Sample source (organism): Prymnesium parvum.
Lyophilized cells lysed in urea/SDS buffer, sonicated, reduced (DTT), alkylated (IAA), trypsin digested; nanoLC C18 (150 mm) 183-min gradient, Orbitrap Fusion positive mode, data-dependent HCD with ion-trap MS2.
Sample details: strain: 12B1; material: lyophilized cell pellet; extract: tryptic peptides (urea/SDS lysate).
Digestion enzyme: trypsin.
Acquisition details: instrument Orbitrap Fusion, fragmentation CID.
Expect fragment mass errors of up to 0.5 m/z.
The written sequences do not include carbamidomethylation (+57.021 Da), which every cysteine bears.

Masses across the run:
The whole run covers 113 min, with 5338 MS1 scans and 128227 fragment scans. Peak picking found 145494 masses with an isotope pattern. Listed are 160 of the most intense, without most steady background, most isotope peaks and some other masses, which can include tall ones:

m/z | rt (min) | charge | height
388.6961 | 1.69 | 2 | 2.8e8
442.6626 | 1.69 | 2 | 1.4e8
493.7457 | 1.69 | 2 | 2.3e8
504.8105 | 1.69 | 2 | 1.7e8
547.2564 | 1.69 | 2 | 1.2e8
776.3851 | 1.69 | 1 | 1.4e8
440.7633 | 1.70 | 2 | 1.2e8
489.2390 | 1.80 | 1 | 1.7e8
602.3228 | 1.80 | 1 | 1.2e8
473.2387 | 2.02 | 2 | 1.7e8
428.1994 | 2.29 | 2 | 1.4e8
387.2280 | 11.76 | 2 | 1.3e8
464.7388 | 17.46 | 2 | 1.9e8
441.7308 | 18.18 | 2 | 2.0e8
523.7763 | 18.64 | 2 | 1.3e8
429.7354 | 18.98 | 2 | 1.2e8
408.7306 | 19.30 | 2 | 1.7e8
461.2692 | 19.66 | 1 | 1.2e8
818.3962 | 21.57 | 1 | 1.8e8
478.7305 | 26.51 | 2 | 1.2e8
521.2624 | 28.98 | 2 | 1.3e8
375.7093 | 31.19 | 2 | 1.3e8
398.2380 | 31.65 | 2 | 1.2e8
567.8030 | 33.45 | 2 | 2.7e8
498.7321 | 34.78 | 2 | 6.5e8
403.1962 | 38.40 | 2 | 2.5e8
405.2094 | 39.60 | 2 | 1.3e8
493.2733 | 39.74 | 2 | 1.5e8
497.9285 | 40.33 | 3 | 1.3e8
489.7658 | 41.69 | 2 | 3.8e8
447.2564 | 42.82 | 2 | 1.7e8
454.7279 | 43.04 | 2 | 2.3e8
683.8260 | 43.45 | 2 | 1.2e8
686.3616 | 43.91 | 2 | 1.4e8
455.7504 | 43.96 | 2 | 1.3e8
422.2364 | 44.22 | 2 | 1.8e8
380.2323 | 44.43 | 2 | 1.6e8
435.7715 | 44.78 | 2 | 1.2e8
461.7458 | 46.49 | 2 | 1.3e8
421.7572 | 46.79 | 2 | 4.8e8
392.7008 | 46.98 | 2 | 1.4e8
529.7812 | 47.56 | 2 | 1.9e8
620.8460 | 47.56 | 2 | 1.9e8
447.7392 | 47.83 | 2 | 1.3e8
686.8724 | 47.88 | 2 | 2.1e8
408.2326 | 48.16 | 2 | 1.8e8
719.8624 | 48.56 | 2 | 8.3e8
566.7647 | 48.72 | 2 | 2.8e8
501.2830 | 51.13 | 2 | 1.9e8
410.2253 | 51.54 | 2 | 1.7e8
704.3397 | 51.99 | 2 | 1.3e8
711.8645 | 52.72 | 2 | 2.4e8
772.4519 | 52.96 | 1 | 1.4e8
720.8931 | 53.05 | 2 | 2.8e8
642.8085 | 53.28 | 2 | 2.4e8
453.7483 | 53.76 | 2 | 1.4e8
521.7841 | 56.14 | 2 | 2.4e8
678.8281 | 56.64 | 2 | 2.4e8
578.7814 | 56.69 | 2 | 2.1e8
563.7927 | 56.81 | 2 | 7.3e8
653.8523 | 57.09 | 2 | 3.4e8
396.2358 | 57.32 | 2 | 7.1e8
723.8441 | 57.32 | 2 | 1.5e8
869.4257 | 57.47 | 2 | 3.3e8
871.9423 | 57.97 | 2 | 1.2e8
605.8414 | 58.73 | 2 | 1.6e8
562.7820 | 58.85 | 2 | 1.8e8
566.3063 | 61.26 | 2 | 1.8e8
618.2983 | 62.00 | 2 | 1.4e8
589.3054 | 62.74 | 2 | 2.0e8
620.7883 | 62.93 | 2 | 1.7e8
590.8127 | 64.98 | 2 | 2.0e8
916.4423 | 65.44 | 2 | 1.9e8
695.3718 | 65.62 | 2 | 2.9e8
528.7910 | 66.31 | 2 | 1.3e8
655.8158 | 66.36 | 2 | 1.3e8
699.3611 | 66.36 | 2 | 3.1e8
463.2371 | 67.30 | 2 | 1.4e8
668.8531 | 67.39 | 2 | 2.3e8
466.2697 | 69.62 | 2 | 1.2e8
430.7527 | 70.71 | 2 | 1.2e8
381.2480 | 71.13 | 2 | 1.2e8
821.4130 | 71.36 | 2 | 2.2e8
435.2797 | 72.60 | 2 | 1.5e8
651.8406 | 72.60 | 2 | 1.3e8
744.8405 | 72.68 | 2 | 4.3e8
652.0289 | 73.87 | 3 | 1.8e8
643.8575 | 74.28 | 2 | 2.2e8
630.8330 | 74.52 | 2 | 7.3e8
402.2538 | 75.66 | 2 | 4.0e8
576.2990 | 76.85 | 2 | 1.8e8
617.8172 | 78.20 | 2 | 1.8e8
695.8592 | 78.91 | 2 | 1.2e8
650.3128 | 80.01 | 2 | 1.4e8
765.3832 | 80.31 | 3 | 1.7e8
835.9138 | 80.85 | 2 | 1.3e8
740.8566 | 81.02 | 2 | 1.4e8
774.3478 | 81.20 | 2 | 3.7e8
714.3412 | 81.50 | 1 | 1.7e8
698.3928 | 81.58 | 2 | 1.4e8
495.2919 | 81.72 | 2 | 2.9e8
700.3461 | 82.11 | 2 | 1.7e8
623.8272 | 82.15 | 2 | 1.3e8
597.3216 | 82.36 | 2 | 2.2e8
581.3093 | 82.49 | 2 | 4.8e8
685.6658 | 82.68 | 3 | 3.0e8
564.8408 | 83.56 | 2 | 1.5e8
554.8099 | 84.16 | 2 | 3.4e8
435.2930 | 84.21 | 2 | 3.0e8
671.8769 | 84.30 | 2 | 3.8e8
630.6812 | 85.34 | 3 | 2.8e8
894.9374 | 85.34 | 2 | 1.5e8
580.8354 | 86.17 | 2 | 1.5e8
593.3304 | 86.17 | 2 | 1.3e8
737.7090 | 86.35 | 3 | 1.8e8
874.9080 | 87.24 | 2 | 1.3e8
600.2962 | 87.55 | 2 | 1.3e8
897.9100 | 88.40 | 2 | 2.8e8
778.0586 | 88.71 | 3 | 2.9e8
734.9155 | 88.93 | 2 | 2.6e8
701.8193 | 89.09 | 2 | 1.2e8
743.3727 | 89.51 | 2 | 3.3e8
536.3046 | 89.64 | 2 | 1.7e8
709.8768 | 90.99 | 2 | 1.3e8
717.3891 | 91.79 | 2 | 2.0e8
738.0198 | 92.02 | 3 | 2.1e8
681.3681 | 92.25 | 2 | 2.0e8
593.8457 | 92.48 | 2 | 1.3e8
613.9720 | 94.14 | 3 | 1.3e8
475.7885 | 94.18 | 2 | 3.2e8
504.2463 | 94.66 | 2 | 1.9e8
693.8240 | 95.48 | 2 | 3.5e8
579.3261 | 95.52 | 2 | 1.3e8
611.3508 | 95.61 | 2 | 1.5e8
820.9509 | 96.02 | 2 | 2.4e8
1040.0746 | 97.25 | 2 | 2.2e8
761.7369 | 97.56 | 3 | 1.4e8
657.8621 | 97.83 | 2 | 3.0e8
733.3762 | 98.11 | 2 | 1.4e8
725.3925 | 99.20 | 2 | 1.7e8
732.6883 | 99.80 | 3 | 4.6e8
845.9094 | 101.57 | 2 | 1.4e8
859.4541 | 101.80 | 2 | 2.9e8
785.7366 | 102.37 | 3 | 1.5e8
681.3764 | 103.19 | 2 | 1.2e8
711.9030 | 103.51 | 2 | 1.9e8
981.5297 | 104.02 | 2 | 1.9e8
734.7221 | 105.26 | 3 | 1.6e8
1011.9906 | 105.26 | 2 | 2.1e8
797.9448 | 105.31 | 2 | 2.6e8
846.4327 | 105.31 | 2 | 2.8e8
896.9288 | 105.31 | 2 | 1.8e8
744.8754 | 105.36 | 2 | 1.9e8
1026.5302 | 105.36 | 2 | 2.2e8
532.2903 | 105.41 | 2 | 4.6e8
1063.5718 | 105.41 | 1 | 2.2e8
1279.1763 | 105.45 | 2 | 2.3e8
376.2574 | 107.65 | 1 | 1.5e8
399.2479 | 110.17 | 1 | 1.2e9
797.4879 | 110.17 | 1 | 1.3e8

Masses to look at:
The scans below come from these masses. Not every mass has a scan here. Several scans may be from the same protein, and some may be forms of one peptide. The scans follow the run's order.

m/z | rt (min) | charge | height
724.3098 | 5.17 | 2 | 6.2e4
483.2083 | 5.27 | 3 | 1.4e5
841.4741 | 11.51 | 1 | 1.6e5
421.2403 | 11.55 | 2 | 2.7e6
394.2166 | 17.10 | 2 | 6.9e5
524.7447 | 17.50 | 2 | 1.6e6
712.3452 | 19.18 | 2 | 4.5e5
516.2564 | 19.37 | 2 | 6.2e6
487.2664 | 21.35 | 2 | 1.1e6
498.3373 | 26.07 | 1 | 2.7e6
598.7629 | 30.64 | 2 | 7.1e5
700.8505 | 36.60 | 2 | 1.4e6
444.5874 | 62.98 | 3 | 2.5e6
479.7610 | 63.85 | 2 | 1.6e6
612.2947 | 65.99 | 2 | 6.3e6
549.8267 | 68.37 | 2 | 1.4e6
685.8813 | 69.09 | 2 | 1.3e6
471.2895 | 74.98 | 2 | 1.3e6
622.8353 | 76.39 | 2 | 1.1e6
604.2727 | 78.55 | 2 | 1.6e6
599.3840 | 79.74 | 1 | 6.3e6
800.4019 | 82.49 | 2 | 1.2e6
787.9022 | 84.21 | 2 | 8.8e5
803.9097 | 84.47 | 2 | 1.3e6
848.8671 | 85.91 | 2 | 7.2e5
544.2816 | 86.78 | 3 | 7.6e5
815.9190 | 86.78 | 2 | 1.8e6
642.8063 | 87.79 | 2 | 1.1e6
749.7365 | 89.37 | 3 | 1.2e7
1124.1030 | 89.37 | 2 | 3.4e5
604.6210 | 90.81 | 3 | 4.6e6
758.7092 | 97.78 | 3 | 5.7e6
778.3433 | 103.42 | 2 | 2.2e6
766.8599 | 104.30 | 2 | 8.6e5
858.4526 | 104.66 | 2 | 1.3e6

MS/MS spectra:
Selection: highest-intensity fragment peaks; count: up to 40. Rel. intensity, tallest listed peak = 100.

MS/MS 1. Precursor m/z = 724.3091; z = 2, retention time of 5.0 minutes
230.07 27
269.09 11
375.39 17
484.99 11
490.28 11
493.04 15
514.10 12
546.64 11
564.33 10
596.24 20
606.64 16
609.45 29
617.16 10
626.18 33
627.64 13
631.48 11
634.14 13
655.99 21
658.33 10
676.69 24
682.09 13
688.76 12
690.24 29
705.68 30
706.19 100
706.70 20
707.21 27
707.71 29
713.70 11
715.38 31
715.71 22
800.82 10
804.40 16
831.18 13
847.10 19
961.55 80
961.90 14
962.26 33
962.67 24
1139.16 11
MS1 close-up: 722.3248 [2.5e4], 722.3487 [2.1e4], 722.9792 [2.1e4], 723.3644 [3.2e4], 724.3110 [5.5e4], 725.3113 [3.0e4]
Suggested sequence: NDGAEPEEDESKK (strong, 90%)
From: DUF1279 domain-containing protein (AB1Y20_009836, A0AB34K5K1)
Annotation: 606.64 y5 | 961.55 y8 | 230.07 b2 | 269.09 b3-H2O | 715.38 precursor-H2O^2

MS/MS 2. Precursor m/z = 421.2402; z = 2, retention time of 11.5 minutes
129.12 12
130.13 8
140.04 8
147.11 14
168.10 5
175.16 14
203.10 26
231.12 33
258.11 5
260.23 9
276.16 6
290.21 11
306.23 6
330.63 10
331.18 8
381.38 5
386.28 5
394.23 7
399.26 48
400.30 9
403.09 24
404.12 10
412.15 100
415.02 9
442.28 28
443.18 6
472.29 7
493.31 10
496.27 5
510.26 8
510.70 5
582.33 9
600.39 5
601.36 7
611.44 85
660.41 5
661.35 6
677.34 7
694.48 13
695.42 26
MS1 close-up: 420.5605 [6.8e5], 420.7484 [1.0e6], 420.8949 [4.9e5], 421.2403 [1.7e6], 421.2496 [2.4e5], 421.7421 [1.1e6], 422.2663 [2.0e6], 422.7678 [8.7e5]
Suggested sequence: TETHILK (strong, 95%)
From: Non-specific serine/threonine protein kinase (AB1Y20_003527, A0AB34J709)
Annotation: 147.11 y1 | 260.23 y2 | 611.44 y5 | 306.23 y5^2 | 231.12 b2 | 582.33 b5 | 695.42 b6 | 129.12 y1-H2O | 493.31 y4-NH3 | 677.34 b6-H2O | 203.10 a2 | 412.15 precursor-H2O^2

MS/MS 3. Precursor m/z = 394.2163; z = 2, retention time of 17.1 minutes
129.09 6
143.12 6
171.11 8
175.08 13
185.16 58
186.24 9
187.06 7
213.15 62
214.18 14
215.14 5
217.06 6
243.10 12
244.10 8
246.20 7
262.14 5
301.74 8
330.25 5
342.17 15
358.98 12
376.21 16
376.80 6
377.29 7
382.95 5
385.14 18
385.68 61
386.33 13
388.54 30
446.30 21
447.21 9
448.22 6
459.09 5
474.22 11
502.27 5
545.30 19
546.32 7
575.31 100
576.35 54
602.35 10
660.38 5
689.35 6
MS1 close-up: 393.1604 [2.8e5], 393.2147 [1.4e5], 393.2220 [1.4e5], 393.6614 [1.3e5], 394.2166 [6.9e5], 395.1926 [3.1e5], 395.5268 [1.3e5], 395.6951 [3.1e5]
Suggested sequence: VLEAEAR (moderate, 75%); else VIEAEAR (very weak, 15%)
From: Protein kinase domain-containing protein (AB1Y20_006453, A0AB34IYU2)
Annotation (top candidate): 175.08 y1 | 246.20 y2 | 446.30 y4 | 575.31 y5 | 213.15 b2 | 342.17 b3 | 185.16 a2 | 385.68 precursor-H2O^2

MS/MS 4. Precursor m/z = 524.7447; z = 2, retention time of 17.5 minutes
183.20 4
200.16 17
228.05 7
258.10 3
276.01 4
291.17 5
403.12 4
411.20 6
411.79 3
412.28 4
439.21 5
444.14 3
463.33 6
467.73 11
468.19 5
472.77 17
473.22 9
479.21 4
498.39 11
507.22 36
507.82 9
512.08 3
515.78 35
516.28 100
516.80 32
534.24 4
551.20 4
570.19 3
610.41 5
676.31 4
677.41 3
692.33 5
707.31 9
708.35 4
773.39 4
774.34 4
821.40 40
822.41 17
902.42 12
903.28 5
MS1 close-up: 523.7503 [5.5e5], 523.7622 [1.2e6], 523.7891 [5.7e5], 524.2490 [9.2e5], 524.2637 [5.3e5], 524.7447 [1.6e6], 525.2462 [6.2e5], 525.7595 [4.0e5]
Suggested sequence: NINHMYEK (very strong, 99%)
From: Non-specific serine/threonine protein kinase (AB1Y20_003527, A0AB34J709)
Annotation: 276.01 y2 | 439.21 y3 | 570.19 y4 | 707.31 y5 | 821.40 y6 | 411.20 y6^2 | 467.73 y7^2 | 228.05 b2 | 479.21 b4 | 610.41 b5 | 773.39 b6 | 902.42 b7 | 258.10 y2-H2O | 200.16 a2 | 515.78 precursor-H2O^2 | 708.35 y5 M+1 | 822.41 y6 M+1 | 903.28 b7 M+1

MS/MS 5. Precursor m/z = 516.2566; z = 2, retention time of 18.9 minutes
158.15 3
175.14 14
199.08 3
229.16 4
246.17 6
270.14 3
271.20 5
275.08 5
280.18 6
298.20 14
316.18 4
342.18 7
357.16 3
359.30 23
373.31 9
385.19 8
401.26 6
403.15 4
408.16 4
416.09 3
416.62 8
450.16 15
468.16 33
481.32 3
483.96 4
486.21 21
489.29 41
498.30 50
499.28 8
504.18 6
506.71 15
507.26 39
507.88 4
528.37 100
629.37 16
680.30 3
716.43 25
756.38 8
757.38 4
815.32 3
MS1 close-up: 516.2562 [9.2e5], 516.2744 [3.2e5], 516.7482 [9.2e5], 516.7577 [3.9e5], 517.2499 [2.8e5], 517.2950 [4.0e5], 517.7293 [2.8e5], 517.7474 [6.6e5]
Suggested sequence: ESVSTPNAAR (very strong, 99%)
From: Non-specific serine/threonine protein kinase (AB1Y20_003527, A0AB34J709)
Annotation: 175.14 y1 | 246.17 y2 | 528.37 y5 | 629.37 y6 | 716.43 y7 | 408.16 y8^2 | 316.18 b3 | 403.15 b4 | 504.18 b5 | 158.15 y1-NH3 | 229.16 y2-NH3 | 199.08 b2-H2O | 298.20 b3-H2O | 385.19 b4-H2O | 486.21 b5-H2O | 507.26 precursor-H2O^2

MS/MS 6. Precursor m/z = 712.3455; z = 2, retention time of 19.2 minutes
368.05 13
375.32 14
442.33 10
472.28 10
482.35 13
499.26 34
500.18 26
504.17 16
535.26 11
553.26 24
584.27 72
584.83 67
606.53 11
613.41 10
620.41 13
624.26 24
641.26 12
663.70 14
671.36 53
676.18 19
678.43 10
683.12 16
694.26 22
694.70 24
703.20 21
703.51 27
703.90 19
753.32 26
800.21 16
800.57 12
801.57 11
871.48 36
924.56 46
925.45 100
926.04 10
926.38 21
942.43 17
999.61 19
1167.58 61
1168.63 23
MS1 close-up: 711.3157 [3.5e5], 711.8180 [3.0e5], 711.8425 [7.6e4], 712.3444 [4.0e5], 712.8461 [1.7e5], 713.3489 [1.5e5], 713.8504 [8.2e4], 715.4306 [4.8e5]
Suggested sequence: GGAAPAGAAEPAAGGGNK (strong, 90%)
From: Protein kinase domain-containing protein (AB1Y20_006453, A0AB34IYU2)
Annotation: 375.32 y4 | 671.36 y8 | 871.48 y10 | 942.43 y11 | 999.61 y12 | 1167.58 y14 | 584.27 y14^2 | 482.35 b7 | 553.26 b8 | 624.26 b9 | 753.32 b10 | 925.45 y11-NH3 | 535.26 b8-H2O | 703.51 precursor-H2O^2 | 1168.63 y14 M+1

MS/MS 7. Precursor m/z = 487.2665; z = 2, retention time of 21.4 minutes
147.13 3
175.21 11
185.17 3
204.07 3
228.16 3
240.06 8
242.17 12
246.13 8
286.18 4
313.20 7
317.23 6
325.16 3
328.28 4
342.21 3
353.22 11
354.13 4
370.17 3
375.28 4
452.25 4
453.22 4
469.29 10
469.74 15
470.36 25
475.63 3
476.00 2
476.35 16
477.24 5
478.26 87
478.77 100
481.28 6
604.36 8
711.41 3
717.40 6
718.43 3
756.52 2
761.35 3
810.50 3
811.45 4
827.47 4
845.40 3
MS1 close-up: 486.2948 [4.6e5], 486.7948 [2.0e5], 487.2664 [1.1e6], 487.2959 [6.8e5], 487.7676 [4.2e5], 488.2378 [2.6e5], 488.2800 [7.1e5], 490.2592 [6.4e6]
Suggested sequence: QQLQTEVK (very strong, 99%)
From: cGMP-dependent protein kinase (AB1Y20_023528, A0AB34JF10)
Annotation: 147.13 y1 | 246.13 y2 | 375.28 y3 | 476.35 y4 | 604.36 y5 | 717.40 y6 | 370.17 b3 | 228.16 y2-H2O | 240.06 b2-NH3 | 353.22 b3-NH3 | 481.28 b4-NH3 | 711.41 b6-NH3 | 810.50 b7-NH3 | 342.21 a3 | 470.36 a4 | 478.26 precursor-H2O^2 | 477.24 y4 M+1 | 718.43 y6 M+1

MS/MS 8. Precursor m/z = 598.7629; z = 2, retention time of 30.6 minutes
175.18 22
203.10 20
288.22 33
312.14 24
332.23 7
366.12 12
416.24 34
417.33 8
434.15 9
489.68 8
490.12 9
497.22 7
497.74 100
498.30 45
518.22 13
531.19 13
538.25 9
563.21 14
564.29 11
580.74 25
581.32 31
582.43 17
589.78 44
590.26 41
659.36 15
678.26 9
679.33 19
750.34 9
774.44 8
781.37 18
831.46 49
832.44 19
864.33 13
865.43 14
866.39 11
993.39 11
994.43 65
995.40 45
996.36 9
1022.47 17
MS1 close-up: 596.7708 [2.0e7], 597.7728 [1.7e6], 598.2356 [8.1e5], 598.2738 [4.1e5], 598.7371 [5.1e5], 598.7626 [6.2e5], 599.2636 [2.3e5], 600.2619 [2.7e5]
Suggested sequence: AMYGDQDPATK (very strong, 99%)
From: TPM domain-containing protein (AB1Y20_005930, A0AB34J340)
Annotation: 416.24 y4 | 531.19 y5 | 659.36 y6 | 774.44 y7 | 831.46 y8 | 994.43 y9 | 497.74 y9^2 | 563.21 y10^2 | 203.10 b2 | 366.12 b3 | 538.25 b5 | 781.37 b7 | 175.18 a2 | 1022.47 a10 | 589.78 precursor-H2O^2 | 417.33 y4 M+1 | 832.44 y8 M+1 | 995.40 y9 M+1

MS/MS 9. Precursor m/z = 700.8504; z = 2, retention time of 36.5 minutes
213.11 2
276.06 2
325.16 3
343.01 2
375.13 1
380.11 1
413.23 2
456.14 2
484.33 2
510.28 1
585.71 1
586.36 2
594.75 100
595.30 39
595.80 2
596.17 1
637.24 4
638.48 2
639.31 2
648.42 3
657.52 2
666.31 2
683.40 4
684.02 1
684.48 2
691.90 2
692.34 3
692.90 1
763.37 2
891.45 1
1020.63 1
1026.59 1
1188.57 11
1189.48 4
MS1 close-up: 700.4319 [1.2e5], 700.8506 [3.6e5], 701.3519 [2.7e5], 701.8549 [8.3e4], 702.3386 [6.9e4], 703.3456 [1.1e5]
Suggested sequence: IVPAEQDSGEVTR (very strong, 99%)
From: non-specific serine/threonine protein kinase (AB1Y20_005419, A0AB34J6G6)
Annotation: 648.42 y6 | 325.16 y6^2 | 763.37 y7 | 1188.57 y11 | 594.75 y11^2 | 691.90 precursor-H2O^2 | 1189.48 y11 M+1

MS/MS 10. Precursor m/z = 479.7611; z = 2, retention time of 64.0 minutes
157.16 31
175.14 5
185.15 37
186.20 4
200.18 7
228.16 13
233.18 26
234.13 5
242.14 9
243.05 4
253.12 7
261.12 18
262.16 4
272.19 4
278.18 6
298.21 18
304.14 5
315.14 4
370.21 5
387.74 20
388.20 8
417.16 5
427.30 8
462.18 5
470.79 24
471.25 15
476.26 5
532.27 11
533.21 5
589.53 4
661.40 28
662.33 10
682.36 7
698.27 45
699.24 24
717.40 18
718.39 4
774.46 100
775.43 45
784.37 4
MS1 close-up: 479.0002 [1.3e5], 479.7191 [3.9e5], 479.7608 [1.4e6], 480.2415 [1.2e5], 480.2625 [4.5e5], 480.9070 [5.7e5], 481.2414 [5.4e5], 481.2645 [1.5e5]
Suggested sequence: AILEDIER (very strong, 99%)
From: Protein kinase domain-containing protein (AB1Y20_006453, A0AB34IYU2)
Annotation: 175.14 y1 | 304.14 y2 | 417.16 y3 | 532.27 y4 | 661.40 y5 | 774.46 y6 | 387.74 y6^2 | 185.15 b2 | 298.21 b3 | 427.30 b4 | 784.37 b7 | 157.16 a2 | 470.79 precursor-H2O^2 | 533.21 y4 M+1 | 662.33 y5 M+1 | 775.43 y6 M+1

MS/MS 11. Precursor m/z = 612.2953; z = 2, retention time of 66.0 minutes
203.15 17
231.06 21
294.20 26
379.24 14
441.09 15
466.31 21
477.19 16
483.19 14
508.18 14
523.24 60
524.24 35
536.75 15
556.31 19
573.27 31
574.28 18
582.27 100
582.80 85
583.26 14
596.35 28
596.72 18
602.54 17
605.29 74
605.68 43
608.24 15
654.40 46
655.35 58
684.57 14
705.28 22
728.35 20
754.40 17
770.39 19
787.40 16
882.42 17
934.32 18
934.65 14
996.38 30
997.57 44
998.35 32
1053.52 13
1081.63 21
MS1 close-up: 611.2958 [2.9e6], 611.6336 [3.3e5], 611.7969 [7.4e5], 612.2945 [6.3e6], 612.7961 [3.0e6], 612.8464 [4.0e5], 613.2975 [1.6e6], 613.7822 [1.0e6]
Suggested sequence: no reliable match

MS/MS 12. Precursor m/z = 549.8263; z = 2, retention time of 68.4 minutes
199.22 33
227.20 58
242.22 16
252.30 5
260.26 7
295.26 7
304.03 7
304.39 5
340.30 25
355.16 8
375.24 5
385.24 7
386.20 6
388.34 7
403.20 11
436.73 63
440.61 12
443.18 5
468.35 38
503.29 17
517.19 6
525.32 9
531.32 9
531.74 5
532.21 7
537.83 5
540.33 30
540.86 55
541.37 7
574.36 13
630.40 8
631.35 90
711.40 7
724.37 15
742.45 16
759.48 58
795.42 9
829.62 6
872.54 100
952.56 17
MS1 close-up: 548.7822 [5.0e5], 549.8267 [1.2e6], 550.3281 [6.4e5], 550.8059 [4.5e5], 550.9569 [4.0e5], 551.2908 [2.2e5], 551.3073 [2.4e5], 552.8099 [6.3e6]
Suggested sequence: LLLQGADQLK (very strong, 99%)
From: cGMP-dependent protein kinase (AB1Y20_023528, A0AB34JF10)
Annotation: 260.26 y2 | 388.34 y3 | 503.29 y4 | 574.36 y5 | 631.35 y6 | 759.48 y7 | 872.54 y8 | 436.73 y8^2 | 227.20 b2 | 340.30 b3 | 468.35 b4 | 525.32 b5 | 711.40 b7 | 952.56 b9 | 242.22 y2-H2O | 742.45 y7-NH3 | 199.22 a2 | 540.86 precursor-H2O^2

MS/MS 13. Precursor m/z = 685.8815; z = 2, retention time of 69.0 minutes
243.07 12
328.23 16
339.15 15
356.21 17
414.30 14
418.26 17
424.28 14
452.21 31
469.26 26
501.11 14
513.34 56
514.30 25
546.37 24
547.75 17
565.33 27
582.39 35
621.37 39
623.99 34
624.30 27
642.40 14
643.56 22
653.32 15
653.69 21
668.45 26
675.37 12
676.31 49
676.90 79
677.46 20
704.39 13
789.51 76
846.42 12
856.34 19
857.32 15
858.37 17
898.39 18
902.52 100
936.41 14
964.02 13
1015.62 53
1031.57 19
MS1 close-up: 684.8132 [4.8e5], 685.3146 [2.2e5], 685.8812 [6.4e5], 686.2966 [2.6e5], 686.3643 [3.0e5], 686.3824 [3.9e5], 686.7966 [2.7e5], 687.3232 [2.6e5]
Suggested sequence: AGNLLLNEQGTIK (very strong, 99%)
From: non-specific serine/threonine protein kinase (AB1Y20_005419, A0AB34J6G6)
Annotation: 418.26 y4 | 546.37 y5 | 675.37 y6 | 789.51 y7 | 902.52 y8 | 1015.62 y9 | 243.07 b3 | 356.21 b4 | 469.26 b5 | 582.39 b6 | 339.15 b4-NH3 | 565.33 b6-NH3 | 328.23 a4 | 668.45 a7 | 452.21 b5-NH3 or y8^2 | 676.90 precursor-H2O^2

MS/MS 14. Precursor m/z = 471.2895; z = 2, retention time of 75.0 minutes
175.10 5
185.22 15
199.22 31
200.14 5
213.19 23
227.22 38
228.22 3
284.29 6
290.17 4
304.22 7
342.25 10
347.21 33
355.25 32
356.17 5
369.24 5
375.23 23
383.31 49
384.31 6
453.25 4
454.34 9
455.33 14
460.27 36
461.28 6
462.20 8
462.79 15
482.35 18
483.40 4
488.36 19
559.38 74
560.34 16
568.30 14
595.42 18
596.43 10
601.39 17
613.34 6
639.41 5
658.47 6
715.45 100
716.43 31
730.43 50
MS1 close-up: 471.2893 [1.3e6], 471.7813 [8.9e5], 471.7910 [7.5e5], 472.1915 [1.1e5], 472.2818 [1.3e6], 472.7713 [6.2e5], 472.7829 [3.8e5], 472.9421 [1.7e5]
Suggested sequence: LLGVVIGDR (very strong, 99%)
From: cGMP-dependent protein kinase (AB1Y20_023528, A0AB34JF10)
Annotation: 175.10 y1 | 290.17 y2 | 347.21 y3 | 460.27 y4 | 559.38 y5 | 658.47 y6 | 715.45 y7 | 227.22 b2 | 284.29 b3 | 383.31 b4 | 482.35 b5 | 595.42 b6 | 199.22 a2 | 454.34 a5 | 462.20 precursor-H2O^2 | 384.31 b4 M+1 | 461.28 y4 M+1 | 483.40 b5 M+1 | 560.34 y5 M+1 | 716.43 y7 M+1

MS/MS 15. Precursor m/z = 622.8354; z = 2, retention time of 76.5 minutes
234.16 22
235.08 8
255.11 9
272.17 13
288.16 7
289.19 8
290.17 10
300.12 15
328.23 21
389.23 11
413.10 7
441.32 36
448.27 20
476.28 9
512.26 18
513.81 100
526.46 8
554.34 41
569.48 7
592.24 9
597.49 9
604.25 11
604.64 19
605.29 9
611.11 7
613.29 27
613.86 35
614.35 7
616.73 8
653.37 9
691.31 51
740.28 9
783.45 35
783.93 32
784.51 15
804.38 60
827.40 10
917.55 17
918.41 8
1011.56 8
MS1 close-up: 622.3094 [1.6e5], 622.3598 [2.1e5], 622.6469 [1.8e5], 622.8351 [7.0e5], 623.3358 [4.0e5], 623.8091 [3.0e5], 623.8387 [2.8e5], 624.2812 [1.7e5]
Suggested sequence: LDVIIAGDDVSK (strong, 90%)
From: Riboflavin kinase (AB1Y20_009921, A0AB34K7D9)
Annotation: 234.16 y2 | 448.27 y4 | 691.31 y7 | 804.38 y8 | 917.55 y9 | 328.23 b3 | 441.32 b4 | 554.34 b5 | 1011.56 b10 | 300.12 a3 | 526.46 a5 | 613.86 precursor-H2O^2 | 918.41 y9 M+1

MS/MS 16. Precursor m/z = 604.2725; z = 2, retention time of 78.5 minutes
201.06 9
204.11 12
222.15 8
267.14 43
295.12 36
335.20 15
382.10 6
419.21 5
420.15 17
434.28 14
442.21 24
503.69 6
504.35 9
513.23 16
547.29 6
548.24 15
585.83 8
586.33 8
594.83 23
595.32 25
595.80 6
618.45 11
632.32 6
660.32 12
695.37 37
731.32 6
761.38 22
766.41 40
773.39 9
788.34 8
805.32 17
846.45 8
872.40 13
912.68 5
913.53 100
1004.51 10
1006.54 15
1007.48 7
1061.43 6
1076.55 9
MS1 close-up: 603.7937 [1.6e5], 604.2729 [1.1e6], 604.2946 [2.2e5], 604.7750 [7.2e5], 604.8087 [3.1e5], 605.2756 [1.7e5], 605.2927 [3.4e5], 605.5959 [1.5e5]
Suggested sequence: MYFAFQSEGK (very strong, 99%)
From: Non-specific serine/threonine protein kinase (AB1Y20_003527, A0AB34J709)
Annotation: 204.11 y2 | 420.15 y4 | 548.24 y5 | 695.37 y6 | 766.41 y7 | 913.53 y8 | 1076.55 y9 | 295.12 b2 | 442.21 b3 | 513.23 b4 | 660.32 b5 | 788.34 b6 | 1004.51 b8 | 1061.43 b9 | 267.14 a2 | 632.32 a5 | 595.32 precursor-H2O^2

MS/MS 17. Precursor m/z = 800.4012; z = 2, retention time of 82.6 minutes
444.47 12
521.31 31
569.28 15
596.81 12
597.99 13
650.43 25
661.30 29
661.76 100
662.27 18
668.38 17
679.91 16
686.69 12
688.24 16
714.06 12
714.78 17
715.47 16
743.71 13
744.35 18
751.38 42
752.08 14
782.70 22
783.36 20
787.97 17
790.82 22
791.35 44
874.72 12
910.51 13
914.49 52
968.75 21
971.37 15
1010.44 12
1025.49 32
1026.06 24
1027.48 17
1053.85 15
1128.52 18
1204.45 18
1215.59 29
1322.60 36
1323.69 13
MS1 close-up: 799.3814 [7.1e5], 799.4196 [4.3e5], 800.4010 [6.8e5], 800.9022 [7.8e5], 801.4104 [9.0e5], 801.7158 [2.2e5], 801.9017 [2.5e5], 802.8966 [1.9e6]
Suggested sequence: LTAVSTLYTESMQR (very strong, 99%)
From: Protein kinase domain-containing protein (AB1Y20_006453, A0AB34IYU2)
Annotation: 521.31 y4 | 650.43 y5 | 751.38 y6 | 914.49 y7 | 1027.48 y8 | 1128.52 y9 | 1215.59 y10 | 744.35 y13^2 | 668.38 b7-H2O | 791.35 precursor-H2O^2

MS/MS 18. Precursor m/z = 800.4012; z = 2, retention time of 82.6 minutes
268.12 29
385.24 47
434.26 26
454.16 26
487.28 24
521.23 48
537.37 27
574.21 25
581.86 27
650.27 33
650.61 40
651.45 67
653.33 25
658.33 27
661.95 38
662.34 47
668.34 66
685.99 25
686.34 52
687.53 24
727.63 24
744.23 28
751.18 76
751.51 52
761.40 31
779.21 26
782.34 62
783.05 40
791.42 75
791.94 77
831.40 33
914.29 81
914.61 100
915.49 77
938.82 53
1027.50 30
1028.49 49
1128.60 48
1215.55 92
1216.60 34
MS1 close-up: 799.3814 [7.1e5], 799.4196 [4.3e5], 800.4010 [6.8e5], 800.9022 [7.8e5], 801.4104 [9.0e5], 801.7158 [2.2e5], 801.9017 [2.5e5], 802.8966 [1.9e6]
The same precursor as scan 17 and at about the same time. Shared peaks include scan 17's y4, y5, y6, y7, y8, y9, y10 and y13^2.
Suggested sequence: LTAVSTLYTESMQR (very strong, 99%)
From: Protein kinase domain-containing protein (AB1Y20_006453, A0AB34IYU2)
Annotation: 434.26 y3 | 521.23 y4 | 650.27 y5 | 751.18 y6 | 914.61 y7 | 1027.50 y8 | 1128.60 y9 | 1215.55 y10 | 744.23 y13^2 | 385.24 b4 | 686.34 b7 | 268.12 b3-H2O | 454.16 b5-H2O | 668.34 b7-H2O | 831.40 b8-H2O | 791.42 precursor-H2O^2 | 687.53 b7 M+1 | 1216.60 y10 M+1

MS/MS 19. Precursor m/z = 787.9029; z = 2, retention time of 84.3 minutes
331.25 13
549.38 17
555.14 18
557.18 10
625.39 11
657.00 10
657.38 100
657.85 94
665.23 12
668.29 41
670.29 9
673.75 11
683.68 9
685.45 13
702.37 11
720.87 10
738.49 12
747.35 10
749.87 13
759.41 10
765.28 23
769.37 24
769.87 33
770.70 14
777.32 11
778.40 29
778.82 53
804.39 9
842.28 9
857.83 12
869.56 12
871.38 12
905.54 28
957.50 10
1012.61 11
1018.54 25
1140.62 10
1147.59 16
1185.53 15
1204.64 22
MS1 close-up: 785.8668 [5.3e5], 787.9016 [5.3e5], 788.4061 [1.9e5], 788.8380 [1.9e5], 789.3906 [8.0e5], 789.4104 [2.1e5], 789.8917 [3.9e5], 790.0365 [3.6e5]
Suggested sequence: LGAEGELTDQMVAIK (very strong, 99%)
From: non-specific serine/threonine protein kinase (AB1Y20_005419, A0AB34J6G6)
Annotation: 331.25 y3 | 804.39 y7 | 905.54 y8 | 1018.54 y9 | 1147.59 y10 | 1204.64 y11 | 557.18 b6 | 670.29 b7 | 778.82 precursor-H2O^2

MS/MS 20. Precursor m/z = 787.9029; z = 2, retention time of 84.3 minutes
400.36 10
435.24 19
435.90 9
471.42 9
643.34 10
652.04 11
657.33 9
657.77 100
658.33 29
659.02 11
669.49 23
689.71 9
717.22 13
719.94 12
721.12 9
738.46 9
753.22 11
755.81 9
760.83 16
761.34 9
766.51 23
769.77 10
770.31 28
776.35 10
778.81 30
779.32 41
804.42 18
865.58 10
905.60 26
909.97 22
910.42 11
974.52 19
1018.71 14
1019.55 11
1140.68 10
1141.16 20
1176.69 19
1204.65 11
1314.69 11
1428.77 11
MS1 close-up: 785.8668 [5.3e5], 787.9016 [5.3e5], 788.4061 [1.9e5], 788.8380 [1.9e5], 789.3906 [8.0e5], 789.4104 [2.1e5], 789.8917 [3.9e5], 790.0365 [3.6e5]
Same precursor as scan 19 and at about the same time. The peaks in common include scan 19's y7, y8, y9 and y11.
Suggested sequence: LGAEGELTDQMVAIK (strong, 90%)
From: non-specific serine/threonine protein kinase (AB1Y20_005419, A0AB34J6G6)
Annotation: 804.42 y7 | 905.60 y8 | 1018.71 y9 | 1204.65 y11 | 1428.77 b14 | 400.36 a5 | 779.32 precursor-H2O^2 | 1019.55 y9 M+1

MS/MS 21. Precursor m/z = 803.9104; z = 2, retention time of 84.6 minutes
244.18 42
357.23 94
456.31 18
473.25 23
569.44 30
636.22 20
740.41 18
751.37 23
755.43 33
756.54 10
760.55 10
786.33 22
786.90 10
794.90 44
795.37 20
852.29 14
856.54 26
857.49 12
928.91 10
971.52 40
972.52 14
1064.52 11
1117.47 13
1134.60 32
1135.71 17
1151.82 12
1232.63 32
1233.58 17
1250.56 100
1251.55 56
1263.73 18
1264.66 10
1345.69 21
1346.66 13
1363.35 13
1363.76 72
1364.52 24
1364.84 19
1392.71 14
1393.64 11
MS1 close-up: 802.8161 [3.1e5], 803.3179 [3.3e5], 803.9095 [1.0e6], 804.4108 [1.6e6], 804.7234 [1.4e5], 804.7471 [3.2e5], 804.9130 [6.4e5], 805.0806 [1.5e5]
Suggested sequence: LTEEYDTGELVLPK (very strong, 99%)
From: cGMP-dependent protein kinase (AB1Y20_023528, A0AB34JF10)
Annotation: 244.18 y2 | 357.23 y3 | 456.31 y4 | 569.44 y5 | 755.43 y7 | 856.54 y8 | 971.52 y9 | 1134.60 y10 | 1263.73 y11 | 1392.71 y12 | 473.25 b4 | 636.22 b5 | 751.37 b6 | 852.29 b7 | 1250.56 b11 | 1363.76 b12 | 1232.63 b11-H2O | 1345.69 b12-H2O | 794.90 precursor-H2O^2 | 756.54 y7 M+1 | 857.49 y8 M+1 | 972.52 y9 M+1 | 1135.71 y10 M+1 | 1233.58 b11-H2O M+1 | 1251.55 b11 M+1 | 1264.66 y11 M+1 | 1346.66 b12-H2O M+1 | 1393.64 y12 M+1

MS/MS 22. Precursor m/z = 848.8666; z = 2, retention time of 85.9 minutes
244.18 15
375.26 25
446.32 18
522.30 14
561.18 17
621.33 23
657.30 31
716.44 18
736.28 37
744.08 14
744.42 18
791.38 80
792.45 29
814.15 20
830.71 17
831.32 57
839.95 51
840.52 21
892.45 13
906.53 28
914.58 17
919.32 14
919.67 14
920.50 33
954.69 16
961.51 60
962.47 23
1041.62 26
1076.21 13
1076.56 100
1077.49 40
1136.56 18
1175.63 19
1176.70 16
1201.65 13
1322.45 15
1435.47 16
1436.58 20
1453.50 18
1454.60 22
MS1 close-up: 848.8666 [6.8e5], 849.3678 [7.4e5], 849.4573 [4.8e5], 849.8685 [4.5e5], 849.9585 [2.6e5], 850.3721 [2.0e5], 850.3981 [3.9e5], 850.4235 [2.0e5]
Suggested sequence: FDGSDVDGLTEDAMPK (very strong, 99%)
From: 3-beta hydroxysteroid dehydrogenase/isomerase domain-containing protein (AB1Y20_007905, A0AB34IUT4)
Annotation: 244.18 y2 | 375.26 y3 | 446.32 y4 | 791.38 y7 | 961.51 y9 | 1076.56 y10 | 1175.63 y11 | 522.30 b5 | 621.33 b6 | 736.28 b7 | 906.53 b9 | 1136.56 b11 | 1453.50 b14 | 839.95 precursor-H2O^2 | 792.45 y7 M+1 | 962.47 y9 M+1 | 1077.49 y10 M+1 | 1176.70 y11 M+1

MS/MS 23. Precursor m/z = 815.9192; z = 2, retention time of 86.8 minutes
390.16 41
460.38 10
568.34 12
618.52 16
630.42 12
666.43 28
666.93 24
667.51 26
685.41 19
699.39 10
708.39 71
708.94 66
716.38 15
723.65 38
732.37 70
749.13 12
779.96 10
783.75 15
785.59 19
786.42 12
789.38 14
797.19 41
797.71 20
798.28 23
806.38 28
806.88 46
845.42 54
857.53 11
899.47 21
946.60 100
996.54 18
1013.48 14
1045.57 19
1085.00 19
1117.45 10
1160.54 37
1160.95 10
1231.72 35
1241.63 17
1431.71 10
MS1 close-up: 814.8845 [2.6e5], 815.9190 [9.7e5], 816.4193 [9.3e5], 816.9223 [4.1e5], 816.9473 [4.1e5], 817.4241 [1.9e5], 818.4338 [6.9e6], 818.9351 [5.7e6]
Suggested sequence: AQSLADVTLNDISQR (very strong, 99%)
From: Protein kinase domain-containing protein (AB1Y20_006453, A0AB34IYU2)
Annotation: 390.16 y3 | 618.52 y5 | 732.37 y6 | 845.42 y7 | 946.60 y8 | 1045.57 y9 | 1160.54 y10 | 1231.72 y11 | 1431.71 y13 | 716.38 y13^2 | 685.41 b7 | 786.42 b8 | 899.47 b9 | 1013.48 b10 | 1241.63 b12 | 568.34 b6-H2O | 996.54 b10-NH3 | 806.88 precursor-H2O^2

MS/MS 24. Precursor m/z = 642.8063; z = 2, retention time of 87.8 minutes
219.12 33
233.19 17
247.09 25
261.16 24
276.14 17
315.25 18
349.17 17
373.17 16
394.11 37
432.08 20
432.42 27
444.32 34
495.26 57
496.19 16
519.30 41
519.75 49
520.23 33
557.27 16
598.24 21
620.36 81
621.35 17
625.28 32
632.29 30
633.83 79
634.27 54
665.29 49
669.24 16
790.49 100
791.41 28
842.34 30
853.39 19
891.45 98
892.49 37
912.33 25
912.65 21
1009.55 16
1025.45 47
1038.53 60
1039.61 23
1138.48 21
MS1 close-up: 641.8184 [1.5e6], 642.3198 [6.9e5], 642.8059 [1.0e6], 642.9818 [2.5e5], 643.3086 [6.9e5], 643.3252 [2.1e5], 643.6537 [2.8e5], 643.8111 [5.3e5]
Suggested sequence: DMFTGLTSGVEK (very strong, 99%)
From: TPM domain-containing protein (AB1Y20_005930, A0AB34J340)
Annotation: 276.14 y2 | 432.42 y4 | 519.30 y5 | 620.36 y6 | 790.49 y8 | 891.45 y9 | 1038.53 y10 | 519.75 y10^2 | 247.09 b2 | 394.11 b3 | 495.26 b4 | 665.29 b6 | 853.39 b8 | 1009.55 b10 | 1138.48 b11 | 219.12 a2 | 633.83 precursor-H2O^2 | 496.19 b4 M+1 | 621.35 y6 M+1 | 791.41 y8 M+1 | 892.49 y9 M+1 | 1039.61 y10 M+1

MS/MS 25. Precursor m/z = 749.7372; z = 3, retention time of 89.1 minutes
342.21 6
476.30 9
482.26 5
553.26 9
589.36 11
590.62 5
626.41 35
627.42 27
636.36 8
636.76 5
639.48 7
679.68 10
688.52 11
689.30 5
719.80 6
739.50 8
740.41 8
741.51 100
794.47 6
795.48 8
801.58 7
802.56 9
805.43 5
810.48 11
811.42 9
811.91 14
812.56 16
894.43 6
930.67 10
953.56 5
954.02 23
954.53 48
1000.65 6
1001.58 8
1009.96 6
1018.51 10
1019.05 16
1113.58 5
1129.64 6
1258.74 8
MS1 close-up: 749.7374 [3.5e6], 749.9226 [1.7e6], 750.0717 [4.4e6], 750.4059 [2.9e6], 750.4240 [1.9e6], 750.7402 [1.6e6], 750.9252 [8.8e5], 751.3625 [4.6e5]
Suggested sequence: LVEPTVTDKEPDIAIPDGLPK (strong, 90%)
From: Non-specific serine/threonine protein kinase (AB1Y20_003527, A0AB34J709)
Annotation: 626.41 y6 | 739.50 y7 | 810.48 y8 | 805.43 y15^2 | 953.56 y18^2 | 636.36 y18^3 | 1018.51 y19^2 | 342.21 b3 | 639.48 b6 | 740.41 b7 | 719.80 b13^2 | 811.91 b15^2 | 802.56 b15-H2O^2

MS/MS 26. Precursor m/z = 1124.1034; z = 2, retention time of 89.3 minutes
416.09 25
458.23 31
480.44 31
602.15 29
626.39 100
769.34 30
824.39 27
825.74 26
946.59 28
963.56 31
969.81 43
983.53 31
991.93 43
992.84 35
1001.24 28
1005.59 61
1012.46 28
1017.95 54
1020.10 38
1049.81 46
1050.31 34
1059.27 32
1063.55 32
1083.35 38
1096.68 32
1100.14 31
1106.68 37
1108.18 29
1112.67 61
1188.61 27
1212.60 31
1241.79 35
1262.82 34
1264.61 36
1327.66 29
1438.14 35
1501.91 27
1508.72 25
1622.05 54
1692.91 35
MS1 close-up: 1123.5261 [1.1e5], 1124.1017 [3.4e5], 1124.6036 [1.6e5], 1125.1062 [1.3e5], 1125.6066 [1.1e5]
Suggested sequence: LVEPTVTDKEPDIAIPDGLPK (strong, 90%)
From: Non-specific serine/threonine protein kinase (AB1Y20_003527, A0AB34J709)
Annotation: 626.39 y6 | 1264.61 y12 | 1017.95 y19^2 | 983.53 b9 | 1112.67 b10 | 1508.72 b14 | 1622.05 b15

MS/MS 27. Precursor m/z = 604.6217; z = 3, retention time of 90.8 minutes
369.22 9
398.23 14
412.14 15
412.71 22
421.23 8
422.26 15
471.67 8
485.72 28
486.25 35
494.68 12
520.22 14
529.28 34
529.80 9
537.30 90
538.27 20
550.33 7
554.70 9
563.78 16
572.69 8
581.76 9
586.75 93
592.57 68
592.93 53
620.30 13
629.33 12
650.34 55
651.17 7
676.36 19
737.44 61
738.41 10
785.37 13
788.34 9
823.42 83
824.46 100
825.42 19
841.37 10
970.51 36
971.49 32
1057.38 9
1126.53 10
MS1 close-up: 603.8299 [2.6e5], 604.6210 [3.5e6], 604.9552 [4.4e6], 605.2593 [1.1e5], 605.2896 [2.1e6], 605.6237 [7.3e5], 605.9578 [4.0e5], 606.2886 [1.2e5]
Suggested sequence: ELENHAFFSSLDFQK (very strong, 99%)
From: Non-specific serine/threonine protein kinase (AB1Y20_003527, A0AB34J709)
Annotation: 422.26 y3 | 537.30 y4 | 650.34 y5 | 737.44 y6 | 369.22 y6^2 | 824.46 y7 | 785.37 y13^2 | 841.37 b7 | 421.23 b7^2 | 494.68 b8^2 | 581.76 b10^2 | 520.22 y4-NH3 | 676.36 b6-H2O | 823.42 b7-H2O | 970.51 b8-H2O | 485.72 b8-H2O^2 | 529.28 b9-H2O^2 | 629.33 b11-H2O^2 | 486.25 b4 or y8^2 | 651.17 y5 M+1 | 738.41 y6 M+1 | 825.42 y7 M+1

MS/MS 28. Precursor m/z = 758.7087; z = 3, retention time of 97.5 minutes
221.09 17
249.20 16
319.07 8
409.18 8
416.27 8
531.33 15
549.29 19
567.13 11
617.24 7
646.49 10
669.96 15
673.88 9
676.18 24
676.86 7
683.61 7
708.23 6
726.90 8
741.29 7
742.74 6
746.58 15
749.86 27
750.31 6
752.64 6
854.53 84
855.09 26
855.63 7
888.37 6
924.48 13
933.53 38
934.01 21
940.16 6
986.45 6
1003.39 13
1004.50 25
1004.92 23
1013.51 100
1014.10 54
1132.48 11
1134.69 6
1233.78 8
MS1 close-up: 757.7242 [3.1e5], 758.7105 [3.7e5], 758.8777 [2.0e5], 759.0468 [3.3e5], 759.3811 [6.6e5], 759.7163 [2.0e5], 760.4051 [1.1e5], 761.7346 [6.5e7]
Suggested sequence: TFCGTPEYLAPEILQGVGHGK (strong, 90%)
From: Non-specific serine/threonine protein kinase (AB1Y20_003527, A0AB34J709)
Annotation: 1134.69 y11 | 741.29 y14^2 | 854.53 y16^2 | 933.53 y18^2 | 1013.51 y19^2 | 676.18 y19^3 | 249.20 b2 | 409.18 b3 | 567.13 b5 | 924.48 y18-H2O^2 | 1004.50 y19-H2O^2 | 549.29 b5-H2O | 221.09 a2

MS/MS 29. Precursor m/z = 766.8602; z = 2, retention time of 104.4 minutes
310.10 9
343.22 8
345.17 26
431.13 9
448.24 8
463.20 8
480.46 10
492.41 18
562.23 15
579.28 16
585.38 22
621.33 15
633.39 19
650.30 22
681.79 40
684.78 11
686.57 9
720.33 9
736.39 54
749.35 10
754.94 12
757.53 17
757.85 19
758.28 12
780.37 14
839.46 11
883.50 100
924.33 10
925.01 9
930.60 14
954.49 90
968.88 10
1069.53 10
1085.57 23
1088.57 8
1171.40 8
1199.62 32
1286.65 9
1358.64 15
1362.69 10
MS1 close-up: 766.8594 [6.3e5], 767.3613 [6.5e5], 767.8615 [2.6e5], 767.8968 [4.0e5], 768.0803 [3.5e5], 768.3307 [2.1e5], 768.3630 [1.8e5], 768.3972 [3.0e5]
Suggested sequence: VAYNMAFDEFGLR (very strong, 99%)
From: Riboflavin kinase (AB1Y20_009921, A0AB34K7D9)
Annotation: 345.17 y3 | 492.41 y4 | 621.33 y5 | 736.39 y6 | 883.50 y7 | 954.49 y8 | 1085.57 y9 | 1199.62 y10 | 1362.69 y11 | 681.79 y11^2 | 448.24 b4 | 579.28 b5 | 650.30 b6 | 1358.64 b12 | 431.13 b4-NH3 | 562.23 b5-NH3 | 633.39 b6-NH3 | 780.37 b7-NH3 | 757.85 precursor-H2O^2

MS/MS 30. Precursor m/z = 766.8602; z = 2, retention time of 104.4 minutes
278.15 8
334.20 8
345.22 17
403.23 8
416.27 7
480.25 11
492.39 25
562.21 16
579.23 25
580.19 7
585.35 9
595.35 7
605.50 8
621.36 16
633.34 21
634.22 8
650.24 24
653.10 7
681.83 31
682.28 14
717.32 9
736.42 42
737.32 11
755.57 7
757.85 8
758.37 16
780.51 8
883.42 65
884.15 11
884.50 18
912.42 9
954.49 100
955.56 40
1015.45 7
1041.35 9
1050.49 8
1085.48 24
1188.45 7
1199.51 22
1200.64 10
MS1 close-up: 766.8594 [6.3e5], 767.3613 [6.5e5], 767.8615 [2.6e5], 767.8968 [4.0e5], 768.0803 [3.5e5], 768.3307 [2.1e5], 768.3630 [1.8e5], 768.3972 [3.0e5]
The same precursor as scan 29 and at about the same time. The peaks in common include that scan's y4, y5, y6, y7, y8, y9, y10 and y11^2.
Suggested sequence: VAYNMAFDEFGLR (very strong, 99%)
From: Riboflavin kinase (AB1Y20_009921, A0AB34K7D9)
Annotation: 345.22 y3 | 492.39 y4 | 621.36 y5 | 736.42 y6 | 883.42 y7 | 954.49 y8 | 1085.48 y9 | 1199.51 y10 | 681.83 y11^2 | 717.32 y12^2 | 334.20 b3 | 579.23 b5 | 650.24 b6 | 912.42 b8 | 1041.35 b9 | 1188.45 b10 | 562.21 b5-NH3 | 633.34 b6-NH3 | 757.85 precursor-H2O^2 | 580.19 b5 M+1 | 634.22 b6-NH3 M+1 | 737.32 y6 M+1 | 955.56 y8 M+1 | 1200.64 y10 M+1

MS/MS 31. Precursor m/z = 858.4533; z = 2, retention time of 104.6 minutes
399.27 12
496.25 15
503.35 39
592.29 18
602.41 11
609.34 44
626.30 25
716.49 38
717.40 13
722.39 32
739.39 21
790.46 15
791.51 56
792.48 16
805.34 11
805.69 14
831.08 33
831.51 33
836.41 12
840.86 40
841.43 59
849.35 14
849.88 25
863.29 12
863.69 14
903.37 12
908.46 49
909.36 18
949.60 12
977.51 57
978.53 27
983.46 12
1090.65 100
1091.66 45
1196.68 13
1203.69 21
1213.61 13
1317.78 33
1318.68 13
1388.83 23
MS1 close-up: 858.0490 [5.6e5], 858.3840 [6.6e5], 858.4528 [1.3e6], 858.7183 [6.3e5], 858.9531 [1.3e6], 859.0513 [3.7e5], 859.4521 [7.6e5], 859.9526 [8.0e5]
Suggested sequence: GGNVANILNFNVGEGLK (very strong, 99%)
From: TPM domain-containing protein (AB1Y20_005930, A0AB34J340)
Annotation: 503.35 y5 | 602.41 y6 | 716.49 y7 | 863.69 y8 | 977.51 y9 | 1090.65 y10 | 1203.69 y11 | 1317.78 y12 | 1388.83 y13 | 399.27 b5 | 626.30 b7 | 739.39 b8 | 1213.61 b12 | 496.25 b6-NH3 | 609.34 b7-NH3 | 722.39 b8-NH3 | 836.41 b9-NH3 | 983.46 b10-NH3 | 1196.68 b12-NH3 | 849.35 precursor-H2O^2 | 717.40 y7 M+1 | 978.53 y9 M+1 | 1091.66 y10 M+1 | 1318.68 y12 M+1

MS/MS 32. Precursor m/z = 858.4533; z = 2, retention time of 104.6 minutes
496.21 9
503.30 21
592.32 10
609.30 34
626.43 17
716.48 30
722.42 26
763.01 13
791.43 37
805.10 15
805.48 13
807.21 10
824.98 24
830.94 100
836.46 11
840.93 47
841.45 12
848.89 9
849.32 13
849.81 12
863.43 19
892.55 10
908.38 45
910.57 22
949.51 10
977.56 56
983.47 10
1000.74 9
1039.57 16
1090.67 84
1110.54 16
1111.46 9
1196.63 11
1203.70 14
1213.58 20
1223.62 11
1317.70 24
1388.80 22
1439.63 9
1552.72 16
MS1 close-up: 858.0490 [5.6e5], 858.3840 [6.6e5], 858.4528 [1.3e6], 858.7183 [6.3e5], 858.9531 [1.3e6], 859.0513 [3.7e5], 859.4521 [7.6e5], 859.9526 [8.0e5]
The same precursor as scan 31 and at about the same time. The peaks in common include scan 31's y5, y7, y8, y9, y10, y11, y12 and y13.
Suggested sequence: GGNVANILNFNVGEGLK (very strong, 99%)
From: TPM domain-containing protein (AB1Y20_005930, A0AB34J340)
Annotation: 503.30 y5 | 716.48 y7 | 863.43 y8 | 977.56 y9 | 1090.67 y10 | 1203.70 y11 | 1317.70 y12 | 1388.80 y13 | 626.43 b7 | 1213.58 b12 | 496.21 b6-NH3 | 609.30 b7-NH3 | 722.42 b8-NH3 | 836.46 b9-NH3 | 983.47 b10-NH3 | 1196.63 b12-NH3 | 1552.72 b16-NH3 | 849.32 precursor-H2O^2

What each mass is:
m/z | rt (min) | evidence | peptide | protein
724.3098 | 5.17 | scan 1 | NDGAEPEEDESKK | DUF1279 domain-containing protein (A0AB34K5K1)
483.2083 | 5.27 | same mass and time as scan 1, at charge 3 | NDGAEPEEDESKK | DUF1279 domain-containing protein (A0AB34K5K1)
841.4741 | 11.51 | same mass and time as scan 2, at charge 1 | TETHILK | Non-specific serine/threonine protein kinase (A0AB34J709)
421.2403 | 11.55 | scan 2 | TETHILK | Non-specific serine/threonine protein kinase (A0AB34J709)
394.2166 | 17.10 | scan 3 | VLEAEAR (I or L uncertain) | Protein kinase domain-containing protein (A0AB34IYU2)
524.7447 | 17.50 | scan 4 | NINHMYEK | Non-specific serine/threonine protein kinase (A0AB34J709)
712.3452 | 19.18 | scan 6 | GGAAPAGAAEPAAGGGNK | Protein kinase domain-containing protein (A0AB34IYU2)
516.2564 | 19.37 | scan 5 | ESVSTPNAAR | Non-specific serine/threonine protein kinase (A0AB34J709)
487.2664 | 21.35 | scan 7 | QQLQTEVK | cGMP-dependent protein kinase (A0AB34JF10)
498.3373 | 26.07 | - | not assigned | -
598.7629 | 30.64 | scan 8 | AMYGDQDPATK | TPM domain-containing protein (A0AB34J340)
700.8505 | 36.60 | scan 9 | IVPAEQDSGEVTR | non-specific serine/threonine protein kinase (A0AB34J6G6)
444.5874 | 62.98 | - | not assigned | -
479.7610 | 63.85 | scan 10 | AILEDIER | Protein kinase domain-containing protein (A0AB34IYU2)
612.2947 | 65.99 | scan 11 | not assigned | -
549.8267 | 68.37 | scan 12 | LLLQGADQLK | cGMP-dependent protein kinase (A0AB34JF10)
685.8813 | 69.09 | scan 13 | AGNLLLNEQGTIK | non-specific serine/threonine protein kinase (A0AB34J6G6)
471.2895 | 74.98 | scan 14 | LLGVVIGDR | cGMP-dependent protein kinase (A0AB34JF10)
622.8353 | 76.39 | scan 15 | LDVIIAGDDVSK | Riboflavin kinase (A0AB34K7D9)
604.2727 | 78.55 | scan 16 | MYFAFQSEGK | Non-specific serine/threonine protein kinase (A0AB34J709)
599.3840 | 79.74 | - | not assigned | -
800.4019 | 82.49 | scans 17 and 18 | LTAVSTLYTESMQR | Protein kinase domain-containing protein (A0AB34IYU2)
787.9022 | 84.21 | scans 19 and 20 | LGAEGELTDQMVAIK | non-specific serine/threonine protein kinase (A0AB34J6G6)
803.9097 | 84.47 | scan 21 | LTEEYDTGELVLPK | cGMP-dependent protein kinase (A0AB34JF10)
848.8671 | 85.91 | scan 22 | FDGSDVDGLTEDAMPK | 3-beta hydroxysteroid dehydrogenase/isomerase domain-containing protein (A0AB34IUT4)
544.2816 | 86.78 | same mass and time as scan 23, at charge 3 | AQSLADVTLNDISQR | Protein kinase domain-containing protein (A0AB34IYU2)
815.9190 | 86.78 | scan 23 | AQSLADVTLNDISQR | Protein kinase domain-containing protein (A0AB34IYU2)
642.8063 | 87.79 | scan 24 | DMFTGLTSGVEK | TPM domain-containing protein (A0AB34J340)
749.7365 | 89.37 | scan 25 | LVEPTVTDKEPDIAIPDGLPK | Non-specific serine/threonine protein kinase (A0AB34J709)
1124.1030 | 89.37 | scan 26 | LVEPTVTDKEPDIAIPDGLPK | Non-specific serine/threonine protein kinase (A0AB34J709)
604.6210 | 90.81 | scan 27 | ELENHAFFSSLDFQK | Non-specific serine/threonine protein kinase (A0AB34J709)
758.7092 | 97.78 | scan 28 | TFCGTPEYLAPEILQGVGHGK | Non-specific serine/threonine protein kinase (A0AB34J709)
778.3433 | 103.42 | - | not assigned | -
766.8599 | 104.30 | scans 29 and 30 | VAYNMAFDEFGLR | Riboflavin kinase (A0AB34K7D9)
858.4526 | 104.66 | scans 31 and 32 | GGNVANILNFNVGEGLK | TPM domain-containing protein (A0AB34J340)

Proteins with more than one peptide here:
- Scans 2, 4, 5, 16, 25, 26, 27 and 28: 7 peptides of Non-specific serine/threonine protein kinase (AB1Y20_003527, A0AB34J709). These scans cover residues 62-82, 135-141, 151-160, 235-265, 290-297 and 338-352 of its 414 residues.
- Scans 3, 6, 10, 17, 18 and 23: 5 peptides of Protein kinase domain-containing protein (AB1Y20_006453, A0AB34IYU2). These scans cover residues 58-72, 391-408, 461-468, 574-580 and 609-622 of its 637 residues.
- Scans 7, 12, 14 and 21: 4 peptides of cGMP-dependent protein kinase (AB1Y20_023528, A0AB34JF10). These scans cover residues 130-138, 349-358, 468-481 and 566-573 of its 988 residues.
- Scans 8, 24, 31 and 32: 3 peptides of TPM domain-containing protein (AB1Y20_005930, A0AB34J340). These scans cover residues 137-153, 214-224 and 233-244 of its 248 residues.
- Scans 9, 13, 19 and 20: 3 peptides of non-specific serine/threonine protein kinase (AB1Y20_005419, A0AB34J6G6). These scans cover residues 44-71 and 151-163 of its 510 residues.
- Scans 15, 29 and 30: 2 peptides of Riboflavin kinase (AB1Y20_009921, A0AB34K7D9). These scans cover residues 75-87 and 224-235 of its 330 residues.